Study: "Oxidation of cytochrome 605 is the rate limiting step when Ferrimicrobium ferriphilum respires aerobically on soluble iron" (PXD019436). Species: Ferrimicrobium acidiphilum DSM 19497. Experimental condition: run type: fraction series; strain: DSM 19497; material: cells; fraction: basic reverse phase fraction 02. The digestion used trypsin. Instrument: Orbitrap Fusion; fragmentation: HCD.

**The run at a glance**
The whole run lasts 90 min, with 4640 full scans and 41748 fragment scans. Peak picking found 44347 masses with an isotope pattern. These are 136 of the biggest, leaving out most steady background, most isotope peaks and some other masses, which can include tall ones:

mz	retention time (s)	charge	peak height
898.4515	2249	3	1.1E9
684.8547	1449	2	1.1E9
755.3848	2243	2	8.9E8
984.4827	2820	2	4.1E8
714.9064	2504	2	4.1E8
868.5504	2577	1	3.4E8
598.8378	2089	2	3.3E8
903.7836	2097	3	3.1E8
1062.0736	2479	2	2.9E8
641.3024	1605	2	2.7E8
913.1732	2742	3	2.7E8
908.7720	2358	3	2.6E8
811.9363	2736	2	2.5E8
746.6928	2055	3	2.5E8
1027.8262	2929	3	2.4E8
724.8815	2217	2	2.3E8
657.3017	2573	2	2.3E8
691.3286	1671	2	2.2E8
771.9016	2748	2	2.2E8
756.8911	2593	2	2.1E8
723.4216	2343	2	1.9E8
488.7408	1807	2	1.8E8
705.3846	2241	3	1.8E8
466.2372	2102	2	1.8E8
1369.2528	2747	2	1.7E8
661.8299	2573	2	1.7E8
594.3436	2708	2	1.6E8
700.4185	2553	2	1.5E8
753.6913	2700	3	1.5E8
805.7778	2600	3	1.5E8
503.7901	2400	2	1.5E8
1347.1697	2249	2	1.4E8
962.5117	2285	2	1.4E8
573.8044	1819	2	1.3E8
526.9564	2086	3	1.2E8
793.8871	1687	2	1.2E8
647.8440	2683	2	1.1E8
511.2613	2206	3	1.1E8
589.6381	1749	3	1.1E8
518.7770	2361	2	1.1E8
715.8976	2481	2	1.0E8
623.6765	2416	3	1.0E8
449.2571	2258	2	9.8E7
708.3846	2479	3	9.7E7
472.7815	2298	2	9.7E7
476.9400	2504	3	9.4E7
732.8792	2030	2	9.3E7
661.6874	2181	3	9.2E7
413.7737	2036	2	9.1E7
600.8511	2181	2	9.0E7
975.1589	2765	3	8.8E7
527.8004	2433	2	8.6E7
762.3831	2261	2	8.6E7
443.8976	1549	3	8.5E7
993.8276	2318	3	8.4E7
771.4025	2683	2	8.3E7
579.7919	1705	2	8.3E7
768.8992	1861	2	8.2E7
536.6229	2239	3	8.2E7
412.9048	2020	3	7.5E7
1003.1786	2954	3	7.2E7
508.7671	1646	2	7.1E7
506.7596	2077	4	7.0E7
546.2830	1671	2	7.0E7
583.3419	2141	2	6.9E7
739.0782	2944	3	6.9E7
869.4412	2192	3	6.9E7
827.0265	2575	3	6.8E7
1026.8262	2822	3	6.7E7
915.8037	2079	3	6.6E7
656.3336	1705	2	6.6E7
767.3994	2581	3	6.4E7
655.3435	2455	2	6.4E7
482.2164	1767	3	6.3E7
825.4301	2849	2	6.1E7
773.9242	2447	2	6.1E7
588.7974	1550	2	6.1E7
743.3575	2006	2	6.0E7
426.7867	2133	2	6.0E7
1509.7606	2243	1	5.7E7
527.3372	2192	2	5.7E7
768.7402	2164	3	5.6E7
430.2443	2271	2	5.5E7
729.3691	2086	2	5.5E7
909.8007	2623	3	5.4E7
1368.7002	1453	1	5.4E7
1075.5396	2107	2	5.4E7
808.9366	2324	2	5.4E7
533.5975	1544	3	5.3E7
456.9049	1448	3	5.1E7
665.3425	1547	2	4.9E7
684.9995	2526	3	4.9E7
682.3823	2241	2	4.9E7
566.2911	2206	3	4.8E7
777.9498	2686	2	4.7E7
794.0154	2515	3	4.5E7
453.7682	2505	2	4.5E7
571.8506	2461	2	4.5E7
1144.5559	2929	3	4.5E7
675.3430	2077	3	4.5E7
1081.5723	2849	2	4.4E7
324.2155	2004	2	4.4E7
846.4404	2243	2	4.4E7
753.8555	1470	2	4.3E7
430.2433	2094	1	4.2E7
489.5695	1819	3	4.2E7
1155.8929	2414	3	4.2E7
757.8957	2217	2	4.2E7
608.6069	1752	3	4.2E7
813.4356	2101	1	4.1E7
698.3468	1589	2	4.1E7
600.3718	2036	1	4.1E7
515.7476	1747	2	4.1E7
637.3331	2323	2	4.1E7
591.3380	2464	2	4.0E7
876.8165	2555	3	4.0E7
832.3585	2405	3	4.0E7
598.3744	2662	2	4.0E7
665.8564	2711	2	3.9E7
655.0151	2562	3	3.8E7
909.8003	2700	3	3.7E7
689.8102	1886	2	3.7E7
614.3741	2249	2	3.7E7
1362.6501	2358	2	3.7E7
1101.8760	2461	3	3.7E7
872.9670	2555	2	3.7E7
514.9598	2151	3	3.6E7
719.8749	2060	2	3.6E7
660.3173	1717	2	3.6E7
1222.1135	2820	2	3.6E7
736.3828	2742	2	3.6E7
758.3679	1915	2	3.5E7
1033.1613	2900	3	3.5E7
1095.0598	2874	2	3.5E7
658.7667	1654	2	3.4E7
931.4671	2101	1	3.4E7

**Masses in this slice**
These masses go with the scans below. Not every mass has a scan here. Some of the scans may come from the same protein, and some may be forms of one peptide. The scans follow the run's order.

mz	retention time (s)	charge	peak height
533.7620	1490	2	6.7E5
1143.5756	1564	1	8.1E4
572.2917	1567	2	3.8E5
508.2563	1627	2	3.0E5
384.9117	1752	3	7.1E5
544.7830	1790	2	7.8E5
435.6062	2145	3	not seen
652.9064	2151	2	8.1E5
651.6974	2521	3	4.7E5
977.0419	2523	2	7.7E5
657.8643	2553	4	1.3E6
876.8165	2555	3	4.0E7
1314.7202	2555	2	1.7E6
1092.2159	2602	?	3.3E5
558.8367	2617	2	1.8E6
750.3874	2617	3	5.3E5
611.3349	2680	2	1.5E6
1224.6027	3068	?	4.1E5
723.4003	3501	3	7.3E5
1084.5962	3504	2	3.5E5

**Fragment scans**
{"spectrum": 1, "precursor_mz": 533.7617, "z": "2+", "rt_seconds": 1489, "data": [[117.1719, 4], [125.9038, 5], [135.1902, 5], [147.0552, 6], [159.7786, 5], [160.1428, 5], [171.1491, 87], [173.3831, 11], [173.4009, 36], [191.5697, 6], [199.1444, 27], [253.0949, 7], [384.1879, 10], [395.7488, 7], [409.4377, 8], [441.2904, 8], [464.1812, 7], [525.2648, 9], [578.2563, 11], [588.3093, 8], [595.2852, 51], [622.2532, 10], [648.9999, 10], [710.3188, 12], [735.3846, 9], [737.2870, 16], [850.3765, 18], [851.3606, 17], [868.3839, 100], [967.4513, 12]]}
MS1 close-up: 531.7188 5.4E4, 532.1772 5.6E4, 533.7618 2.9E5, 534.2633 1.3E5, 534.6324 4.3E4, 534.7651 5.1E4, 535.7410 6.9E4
Fragment annotation: 868.3839: y8, 171.1491: a2, 595.2852: y5, 199.1444: b2, 850.3765: y8-H2O, 851.3606: y8-NH3, 710.3188: y6, 967.4513: y9, 578.2563: y5-NH3, 384.1879: y3, 253.0949: internal HD
Candidates, best first:
1. VVGTDPNHDI (confidence 99%)
Source protein: Putative serine protease HtrA (htrA, A0A0D8FYJ5)

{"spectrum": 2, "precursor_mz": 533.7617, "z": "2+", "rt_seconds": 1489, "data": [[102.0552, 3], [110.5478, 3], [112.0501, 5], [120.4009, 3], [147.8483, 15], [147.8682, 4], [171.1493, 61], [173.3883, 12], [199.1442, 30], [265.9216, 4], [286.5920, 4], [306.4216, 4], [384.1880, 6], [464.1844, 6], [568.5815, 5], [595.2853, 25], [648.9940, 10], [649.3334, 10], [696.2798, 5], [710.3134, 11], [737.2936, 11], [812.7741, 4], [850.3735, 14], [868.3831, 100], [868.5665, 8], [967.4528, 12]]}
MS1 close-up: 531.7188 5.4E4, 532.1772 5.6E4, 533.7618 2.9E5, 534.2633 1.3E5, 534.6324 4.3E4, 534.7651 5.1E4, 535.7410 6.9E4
The same precursor as scan 1 and at about the same time. Recurring here: that scan's b2, y3, y5, y6, y8 and y9.
Fragment annotation: 868.3831: y8, 171.1493: a2, 199.1442: b2, 595.2853: y5, 850.3735: y8-H2O, 967.4528: y9, 710.3134: y6, 384.1880: y3
Candidates, best first:
1. VVGTDPNHDI (confidence 99%)
Source protein: Putative serine protease HtrA (htrA, A0A0D8FYJ5)

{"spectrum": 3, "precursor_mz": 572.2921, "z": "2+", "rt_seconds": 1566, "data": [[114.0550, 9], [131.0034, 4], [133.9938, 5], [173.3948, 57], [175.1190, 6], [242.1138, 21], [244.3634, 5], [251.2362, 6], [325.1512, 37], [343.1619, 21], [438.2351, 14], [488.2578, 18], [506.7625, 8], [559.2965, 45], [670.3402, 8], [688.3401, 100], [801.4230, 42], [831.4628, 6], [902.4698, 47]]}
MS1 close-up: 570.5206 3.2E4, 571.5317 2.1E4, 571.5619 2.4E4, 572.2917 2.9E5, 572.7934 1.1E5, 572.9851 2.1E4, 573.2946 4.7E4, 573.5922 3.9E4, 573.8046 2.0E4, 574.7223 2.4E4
Fragment annotation: 688.3401: y6, 902.4698: y8, 559.2965: y5, 801.4230: y7, 325.1512: b3-H2O, 343.1619: b3, 242.1138: b2, 488.2578: y4, 438.2351: b4-H2O, 114.0550: b1, 506.7625: y9-H2O^2, 175.1190: y1
Candidates, best first:
1. [Acetyl]-AQTLEANQAR (confidence 99%)
Source protein: Large ribosomal subunit protein uL22 (rplV, A0A0D8FYR1)

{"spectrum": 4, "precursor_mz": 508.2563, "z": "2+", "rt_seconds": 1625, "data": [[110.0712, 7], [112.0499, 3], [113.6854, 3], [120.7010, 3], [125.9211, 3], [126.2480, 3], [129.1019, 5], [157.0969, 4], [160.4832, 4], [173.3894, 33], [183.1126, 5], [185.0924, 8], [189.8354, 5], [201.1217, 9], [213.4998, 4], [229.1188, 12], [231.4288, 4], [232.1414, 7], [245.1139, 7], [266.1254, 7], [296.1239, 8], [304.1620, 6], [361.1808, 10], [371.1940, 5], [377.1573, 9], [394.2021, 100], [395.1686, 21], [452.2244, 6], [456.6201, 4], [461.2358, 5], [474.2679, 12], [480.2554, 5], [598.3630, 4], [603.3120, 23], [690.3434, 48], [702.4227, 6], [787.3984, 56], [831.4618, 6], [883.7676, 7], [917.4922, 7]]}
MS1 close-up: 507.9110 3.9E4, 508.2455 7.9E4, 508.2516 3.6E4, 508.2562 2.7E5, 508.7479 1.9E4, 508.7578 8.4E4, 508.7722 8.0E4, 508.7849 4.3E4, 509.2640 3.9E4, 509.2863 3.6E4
Fragment annotation: 394.2021: y7^2, 787.3984: y7, 690.3434: y6, 603.3120: y5, 229.1188: b2, 474.2679: y4, 361.1808: y3, 201.1217: a2, 185.0924: internal PS, 232.1414: y2, 157.0969: internal PS-CO
Candidates, best first:
1. LDPSEIEGR (confidence 99%)
Source protein: alpha-amylase (FEAC_27480, A0A0D8FQG2)

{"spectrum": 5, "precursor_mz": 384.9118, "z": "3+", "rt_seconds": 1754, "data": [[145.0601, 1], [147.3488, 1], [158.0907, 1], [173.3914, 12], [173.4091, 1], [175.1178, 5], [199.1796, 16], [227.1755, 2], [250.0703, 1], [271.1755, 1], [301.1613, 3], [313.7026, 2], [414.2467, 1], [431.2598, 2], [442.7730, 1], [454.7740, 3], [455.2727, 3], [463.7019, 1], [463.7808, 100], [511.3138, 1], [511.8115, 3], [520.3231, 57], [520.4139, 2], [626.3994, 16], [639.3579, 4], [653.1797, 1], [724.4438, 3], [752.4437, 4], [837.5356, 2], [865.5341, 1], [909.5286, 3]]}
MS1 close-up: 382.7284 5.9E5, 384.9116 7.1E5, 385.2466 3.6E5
Fragment annotation: 463.7808: y8^2, 520.3231: y9^2, 199.1796: a2, 626.3994: y5, 175.1178: y1, 511.8115: y9-NH3^2, 301.1613: internal GSR, 909.5286: y8-NH3, 455.2727: y8-H2O^2+i, 454.7740: y8-H2O^2, 837.5356: a8, 227.1755: b2, 313.7026: y5^2, 865.5341: b8, 145.0601: internal GS, 511.3138: y9-H2O^2, 271.1755: y2-NH3, 158.0907: y1-NH3, 414.2467: internal IGSR
Candidates, best first:
1. IIGSRPIQLR (confidence 99%)
Source protein: Hydroxymethylglutaryl-CoA lyase YngG (yngG2, A0A0D8FUS3)

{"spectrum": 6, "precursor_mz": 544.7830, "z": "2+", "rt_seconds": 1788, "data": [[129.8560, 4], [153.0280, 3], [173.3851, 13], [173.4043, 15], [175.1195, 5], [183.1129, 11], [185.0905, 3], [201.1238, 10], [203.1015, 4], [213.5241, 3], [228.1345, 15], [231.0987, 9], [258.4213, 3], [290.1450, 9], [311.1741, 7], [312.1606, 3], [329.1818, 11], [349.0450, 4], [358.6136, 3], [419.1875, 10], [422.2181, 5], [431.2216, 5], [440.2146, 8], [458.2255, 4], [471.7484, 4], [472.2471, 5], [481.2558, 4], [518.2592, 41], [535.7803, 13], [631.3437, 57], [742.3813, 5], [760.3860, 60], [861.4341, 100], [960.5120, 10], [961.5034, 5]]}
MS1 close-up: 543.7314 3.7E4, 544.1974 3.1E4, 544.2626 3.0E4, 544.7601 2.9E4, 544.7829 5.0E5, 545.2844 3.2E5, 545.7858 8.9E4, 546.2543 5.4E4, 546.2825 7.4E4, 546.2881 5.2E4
Fragment annotation: 861.4341: y7, 760.3860: y6, 631.3437: y5, 518.2592: y4, 228.1345: b3, 535.7803: precursor-H2O^2, 329.1818: b4, 183.1129: internal VT-H2O, 960.5120: y8, 419.1875: y3, 201.1238: internal VT, 290.1450: y2, 231.0987: internal TE, 440.2146: b5-H2O, 311.1741: b4-H2O, 472.2471: y8-NH3^2, 175.1195: y1, 742.3813: y6-H2O, 422.2181: y7-H2O^2, 431.2216: y7^2, 458.2255: b5, 203.1015: internal TE-CO, 471.7484: y8-H2O^2
Candidates, best first:
1. GAVTEIVEDR (confidence 99%)
Source protein: Bifunctional protein GlmU (glmU2, A0A0D8FUV3)

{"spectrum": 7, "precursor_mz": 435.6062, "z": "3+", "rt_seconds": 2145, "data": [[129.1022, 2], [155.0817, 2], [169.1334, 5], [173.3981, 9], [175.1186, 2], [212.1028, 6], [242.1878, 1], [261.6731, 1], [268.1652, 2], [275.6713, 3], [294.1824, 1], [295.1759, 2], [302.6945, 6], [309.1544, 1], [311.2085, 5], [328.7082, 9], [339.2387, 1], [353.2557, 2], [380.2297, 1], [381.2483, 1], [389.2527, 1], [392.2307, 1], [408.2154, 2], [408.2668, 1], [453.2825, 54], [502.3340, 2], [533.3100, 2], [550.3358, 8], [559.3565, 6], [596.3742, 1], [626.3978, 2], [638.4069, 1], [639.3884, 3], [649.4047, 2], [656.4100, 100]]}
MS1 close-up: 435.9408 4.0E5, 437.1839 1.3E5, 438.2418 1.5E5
Fragment annotation: 656.4100: y6, 453.2825: b4, 328.7082: y6^2, 550.3358: b5, 559.3565: y5, 212.1028: internal PN, 639.3884: y6-NH3, 275.6713: b5^2, 533.3100: b5-NH3, 268.1652: internal PGL, 175.1186: y1, 649.4047: b6, 502.3340: y4, 155.0817: internal PG, 294.1824: internal PVP, 381.2483: internal PGLL, 309.1544: internal PNP, 389.2527: y3, 242.1878: b2, 339.2387: b3
Candidates, best first:
1. KLPNPVPGLLTR (confidence 99%)
Source protein: Hydroxymethylglutaryl-CoA lyase YngG (yngG2, A0A0D8FUS3)

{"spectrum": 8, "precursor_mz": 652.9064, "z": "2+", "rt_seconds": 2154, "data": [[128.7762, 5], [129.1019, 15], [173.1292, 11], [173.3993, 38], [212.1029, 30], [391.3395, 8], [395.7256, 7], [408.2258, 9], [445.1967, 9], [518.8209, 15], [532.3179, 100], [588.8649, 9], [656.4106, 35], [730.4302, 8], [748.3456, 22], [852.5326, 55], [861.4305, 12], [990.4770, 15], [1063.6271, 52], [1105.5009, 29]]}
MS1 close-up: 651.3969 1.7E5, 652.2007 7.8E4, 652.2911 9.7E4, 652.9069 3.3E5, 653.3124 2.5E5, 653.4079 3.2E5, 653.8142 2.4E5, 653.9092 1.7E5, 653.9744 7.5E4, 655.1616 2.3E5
Fragment annotation: 532.3179: y10^2, 852.5326: y8, 1063.6271: y10, 656.4106: y6, 212.1029: internal PN, 588.8649: y11^2, 408.2258: internal PNPV
Candidates, best first:
1. KLPNPVPGLLTR (confidence 90%)
Source protein: Hydroxymethylglutaryl-CoA lyase YngG (yngG2, A0A0D8FUS3)

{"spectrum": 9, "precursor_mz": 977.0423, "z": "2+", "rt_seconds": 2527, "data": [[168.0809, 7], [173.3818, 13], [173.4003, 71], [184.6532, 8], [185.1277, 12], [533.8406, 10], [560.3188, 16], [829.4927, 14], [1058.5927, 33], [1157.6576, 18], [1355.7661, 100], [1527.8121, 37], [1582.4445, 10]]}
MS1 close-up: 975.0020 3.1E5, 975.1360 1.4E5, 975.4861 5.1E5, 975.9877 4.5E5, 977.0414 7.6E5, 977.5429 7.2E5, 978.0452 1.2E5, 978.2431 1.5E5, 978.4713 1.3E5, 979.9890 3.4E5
Fragment annotation: 1355.7661: y13, 1527.8121: y15, 1058.5927: y10, 1157.6576: y11, 560.3188: y5, 829.4927: y8, 185.1277: b2
Candidates, best first:
1. LALQGDPTVTQGIVSALNR (confidence 90%)
Source protein: Putative serine protease HtrA (htrA, A0A0D8FYJ5)

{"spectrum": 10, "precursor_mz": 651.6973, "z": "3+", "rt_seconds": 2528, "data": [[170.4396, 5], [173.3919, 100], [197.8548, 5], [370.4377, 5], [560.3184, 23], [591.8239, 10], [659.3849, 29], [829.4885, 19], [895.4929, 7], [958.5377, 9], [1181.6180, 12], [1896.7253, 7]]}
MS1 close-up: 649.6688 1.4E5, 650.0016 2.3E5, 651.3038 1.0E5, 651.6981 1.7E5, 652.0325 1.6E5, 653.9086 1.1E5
Fragment annotation: 659.3849: y6, 560.3184: y5, 829.4885: y8, 1181.6180: b12, 895.4929: b9
Candidates, best first:
1. LALQGDPTVTQGIVSALNR (confidence 90%)
Source protein: Putative serine protease HtrA (htrA, A0A0D8FYJ5)

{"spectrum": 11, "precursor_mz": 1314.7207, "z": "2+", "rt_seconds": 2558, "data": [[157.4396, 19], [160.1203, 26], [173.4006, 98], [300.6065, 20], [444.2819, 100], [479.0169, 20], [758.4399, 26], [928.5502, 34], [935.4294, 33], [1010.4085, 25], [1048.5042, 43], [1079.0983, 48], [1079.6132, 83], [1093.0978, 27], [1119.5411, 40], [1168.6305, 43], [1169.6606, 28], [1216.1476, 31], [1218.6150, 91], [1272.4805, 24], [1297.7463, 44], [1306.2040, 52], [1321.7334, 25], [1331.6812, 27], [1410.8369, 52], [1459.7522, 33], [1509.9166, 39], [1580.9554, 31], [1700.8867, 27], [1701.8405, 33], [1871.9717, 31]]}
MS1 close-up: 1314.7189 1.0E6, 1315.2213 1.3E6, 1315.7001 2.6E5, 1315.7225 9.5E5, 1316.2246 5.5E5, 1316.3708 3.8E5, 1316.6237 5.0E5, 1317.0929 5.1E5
Fragment annotation: 444.2819: y4, 1218.6150: b12, 1306.2040: precursor-NH3^2, 1410.8369: y13, 1079.0983: y20^2, 1297.7463: y12, 1048.5042: b10, 1119.5411: b11, 1509.9166: y14, 928.5502: y9, 1459.7522: b14, 935.4294: b9, 1580.9554: y15, 1093.0978: b21^2, 1331.6812: b13, 1700.8867: b16, 758.4399: y7
Candidates, best first:
1. VVGTDPNHDIAVLQIQGLSNLPTVK (confidence 90%)
Source protein: Putative serine protease HtrA (htrA, A0A0D8FYJ5)

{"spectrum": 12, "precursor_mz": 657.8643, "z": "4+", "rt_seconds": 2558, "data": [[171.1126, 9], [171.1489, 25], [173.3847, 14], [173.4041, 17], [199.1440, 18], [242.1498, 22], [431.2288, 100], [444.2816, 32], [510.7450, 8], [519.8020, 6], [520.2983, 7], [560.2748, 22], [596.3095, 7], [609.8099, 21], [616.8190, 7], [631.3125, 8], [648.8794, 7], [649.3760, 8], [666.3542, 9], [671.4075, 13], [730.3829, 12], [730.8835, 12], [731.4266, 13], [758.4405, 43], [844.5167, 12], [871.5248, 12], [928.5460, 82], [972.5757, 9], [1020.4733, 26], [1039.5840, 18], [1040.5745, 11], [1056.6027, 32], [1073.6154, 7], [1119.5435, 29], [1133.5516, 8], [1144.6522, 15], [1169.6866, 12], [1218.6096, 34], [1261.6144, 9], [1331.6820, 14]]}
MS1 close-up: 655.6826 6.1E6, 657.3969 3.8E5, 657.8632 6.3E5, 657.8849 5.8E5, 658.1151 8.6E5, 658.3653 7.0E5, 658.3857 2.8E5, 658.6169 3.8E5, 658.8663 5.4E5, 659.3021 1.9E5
The same neutral mass as scan 11, at another charge and at about the same time. The peaks in common include that scan's b11, b12, y4, y7 and y9.
Fragment annotation: 928.5460: y9, 758.4405: y7, 1218.6096: b12, 444.2816: y4, 1056.6027: y10, 1119.5435: b11, 171.1489: a2, 560.2748: b11^2, 242.1498: internal LQ, 609.8099: b12^2, 199.1440: b2, 1039.5840: y10-NH3, 671.4075: y6, 871.5248: y8, 730.8835: b14^2+i, 730.3829: b14^2, 1169.6866: y11, 171.1126: internal AV, 666.3542: b13^2, 649.3760: y12^2, 519.8020: y10-H2O^2
Candidates, best first:
1. VVGTDPNHDIAVLQIQGLSNLPTVK (confidence 90%)
Source protein: Putative serine protease HtrA (htrA, A0A0D8FYJ5)

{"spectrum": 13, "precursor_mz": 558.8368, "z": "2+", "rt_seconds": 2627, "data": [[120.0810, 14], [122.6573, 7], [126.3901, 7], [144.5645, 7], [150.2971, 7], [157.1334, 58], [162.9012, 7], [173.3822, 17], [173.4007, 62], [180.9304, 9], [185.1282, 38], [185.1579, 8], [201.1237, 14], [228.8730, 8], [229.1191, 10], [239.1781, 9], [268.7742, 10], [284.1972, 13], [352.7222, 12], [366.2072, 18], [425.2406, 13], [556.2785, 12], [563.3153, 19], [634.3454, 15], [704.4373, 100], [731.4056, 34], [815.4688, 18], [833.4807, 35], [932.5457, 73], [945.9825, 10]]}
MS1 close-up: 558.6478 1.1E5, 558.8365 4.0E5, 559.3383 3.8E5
Fragment annotation: 704.4373: y6, 932.5457: y8, 157.1334: a2, 185.1282: b2, 833.4807: y7, 815.4688: y7-H2O, 201.1237: internal SL, 120.0810: F immonium, 284.1972: b3, 352.7222: y6^2, 229.1191: internal VE
Candidates, best first:
1. AIVEPFSLLK (confidence 90%)
Source protein: Bifunctional protein GlmU (glmU2, A0A0D8FUV3)

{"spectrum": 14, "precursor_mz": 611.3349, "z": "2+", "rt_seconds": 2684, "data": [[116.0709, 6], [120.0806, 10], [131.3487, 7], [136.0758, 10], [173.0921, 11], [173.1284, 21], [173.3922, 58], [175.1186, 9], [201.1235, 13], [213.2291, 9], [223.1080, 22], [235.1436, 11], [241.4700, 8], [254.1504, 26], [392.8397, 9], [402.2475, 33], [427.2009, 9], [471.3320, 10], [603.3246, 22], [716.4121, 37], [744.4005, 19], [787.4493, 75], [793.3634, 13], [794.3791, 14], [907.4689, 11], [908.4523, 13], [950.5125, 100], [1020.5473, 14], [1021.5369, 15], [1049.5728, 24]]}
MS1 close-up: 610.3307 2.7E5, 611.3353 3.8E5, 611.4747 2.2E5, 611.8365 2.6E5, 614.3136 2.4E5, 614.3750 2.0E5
Fragment annotation: 950.5125: y7, 787.4493: y6, 716.4121: y5, 254.1504: b3-H2O, 1049.5728: y8, 603.3246: y4, 173.1284: internal TV-CO, 201.1235: internal TV, 173.0921: b2, 136.0758: Y immonium, 175.1186: y1
Candidates, best first:
1. ATVYALEWLR (confidence 99%)
Source protein: Cobyric acid synthase (cobQ2, A0A0D8FTU4)

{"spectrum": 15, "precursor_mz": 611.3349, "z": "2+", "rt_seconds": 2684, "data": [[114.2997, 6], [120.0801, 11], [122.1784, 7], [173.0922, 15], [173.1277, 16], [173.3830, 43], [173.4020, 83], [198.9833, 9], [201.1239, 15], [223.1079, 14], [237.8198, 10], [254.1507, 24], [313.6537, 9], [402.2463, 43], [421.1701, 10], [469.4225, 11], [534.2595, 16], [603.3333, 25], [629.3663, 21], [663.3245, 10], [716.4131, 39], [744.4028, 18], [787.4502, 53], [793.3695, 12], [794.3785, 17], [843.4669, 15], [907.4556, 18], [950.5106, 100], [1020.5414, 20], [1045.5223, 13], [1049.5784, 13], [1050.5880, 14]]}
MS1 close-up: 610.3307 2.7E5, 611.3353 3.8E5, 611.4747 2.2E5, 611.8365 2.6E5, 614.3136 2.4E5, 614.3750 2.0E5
The same precursor as scan 14 and at about the same time. The peaks in common include scan 14's b2, y4, y5, y6, y7 and y8.
Fragment annotation: 950.5106: y7, 787.4502: y6, 716.4131: y5, 603.3333: y4, 254.1507: b3-H2O, 173.0922: b2, 1050.5880: y8+i, 1049.5784: y8
Candidates, best first:
1. ATVYALEWLR (confidence 99%)
Source protein: Cobyric acid synthase (cobQ2, A0A0D8FTU4)

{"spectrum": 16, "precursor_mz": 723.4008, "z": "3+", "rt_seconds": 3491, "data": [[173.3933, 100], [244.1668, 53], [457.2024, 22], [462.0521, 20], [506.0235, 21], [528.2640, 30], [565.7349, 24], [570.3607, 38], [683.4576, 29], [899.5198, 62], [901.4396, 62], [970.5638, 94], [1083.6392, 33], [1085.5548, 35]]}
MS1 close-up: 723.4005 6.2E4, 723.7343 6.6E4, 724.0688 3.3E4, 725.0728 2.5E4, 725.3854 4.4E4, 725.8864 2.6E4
Fragment annotation: 970.5638: y10, 901.4396: b8, 899.5198: y9, 244.1668: y2, 570.3607: y6, 1085.5548: b10, 1083.6392: y11, 528.2640: b5, 683.4576: y7
Candidates, best first:
1. VADLEPFEIAIADTIGVAVPK (confidence 90%)
Source protein: Hydroxymethylglutaryl-CoA lyase YngG (yngG2, A0A0D8FUS3)

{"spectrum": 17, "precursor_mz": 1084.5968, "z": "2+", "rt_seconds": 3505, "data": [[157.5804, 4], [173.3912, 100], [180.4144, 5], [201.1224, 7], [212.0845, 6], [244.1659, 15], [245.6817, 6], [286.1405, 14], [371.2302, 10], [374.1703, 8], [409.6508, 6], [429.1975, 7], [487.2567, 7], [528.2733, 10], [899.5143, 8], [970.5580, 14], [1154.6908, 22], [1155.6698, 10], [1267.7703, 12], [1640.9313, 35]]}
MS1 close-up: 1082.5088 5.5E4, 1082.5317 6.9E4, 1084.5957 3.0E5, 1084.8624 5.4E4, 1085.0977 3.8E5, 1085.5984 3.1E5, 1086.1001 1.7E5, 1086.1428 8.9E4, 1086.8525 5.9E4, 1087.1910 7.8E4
The same neutral mass as scan 16, in a different charge state and at about the same time. The peaks in common include scan 16's b5, y2, y9 and y10.
Fragment annotation: 1640.9313: y16, 1154.6908: y12, 244.1659: y2, 970.5580: y10, 286.1405: b3, 1267.7703: y13, 371.2302: internal TIGV, 528.2733: b5, 899.5143: y9, 374.1703: internal EPF, 429.1975: internal ADLE, 487.2567: internal LEPF
Candidates, best first:
1. VADLEPFEIAIADTIGVAVPK (confidence 90%)
Source protein: Hydroxymethylglutaryl-CoA lyase YngG (yngG2, A0A0D8FUS3)

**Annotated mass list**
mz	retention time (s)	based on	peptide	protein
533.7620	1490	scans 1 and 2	VVGTDPNHDI	htrA
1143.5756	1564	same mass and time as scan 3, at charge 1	[Acetyl]-AQTLEANQAR	rplV
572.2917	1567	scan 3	[Acetyl]-AQTLEANQAR	rplV
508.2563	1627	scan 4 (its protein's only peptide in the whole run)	LDPSEIEGR	alpha-amylase (A0A0D8FQG2) (rests on one peptide)
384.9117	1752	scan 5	IIGSRPIQLR	yngG2
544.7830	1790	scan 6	GAVTEIVEDR	glmU2
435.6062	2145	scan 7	KLPNPVPGLLTR	yngG2
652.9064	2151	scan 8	KLPNPVPGLLTR	yngG2
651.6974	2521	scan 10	LALQGDPTVTQGIVSALNR	htrA
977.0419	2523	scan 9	LALQGDPTVTQGIVSALNR	htrA
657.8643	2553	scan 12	VVGTDPNHDIAVLQIQGLSNLPTVK	htrA
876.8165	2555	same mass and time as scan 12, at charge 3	VVGTDPNHDIAVLQIQGLSNLPTVK	htrA
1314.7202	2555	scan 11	VVGTDPNHDIAVLQIQGLSNLPTVK	htrA
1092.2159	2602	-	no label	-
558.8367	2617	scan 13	AIVEPFSLLK	glmU2
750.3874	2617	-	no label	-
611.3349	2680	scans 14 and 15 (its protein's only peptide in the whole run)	ATVYALEWLR	cobQ2 (rests on one peptide)
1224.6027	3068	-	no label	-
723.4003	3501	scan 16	VADLEPFEIAIADTIGVAVPK	yngG2
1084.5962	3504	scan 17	VADLEPFEIAIADTIGVAVPK	yngG2

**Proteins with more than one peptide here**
- Scans 1, 2, 9, 10, 11 and 12: 3 peptides of Putative serine protease HtrA (htrA, A0A0D8FYJ5). These scans cover residues 272-296 and 316-334 of its 530 residues.
- Scans 5, 7, 8, 16 and 17: 3 peptides of Hydroxymethylglutaryl-CoA lyase YngG (yngG2, A0A0D8FUS3). These scans cover residues 165-185, 197-206 and 284-295 of its 303 residues.
- Scans 6 and 13: 2 peptides of Bifunctional protein GlmU (glmU2, A0A0D8FUV3). These scans cover residues 162-171 and 356-365 of its 365 residues.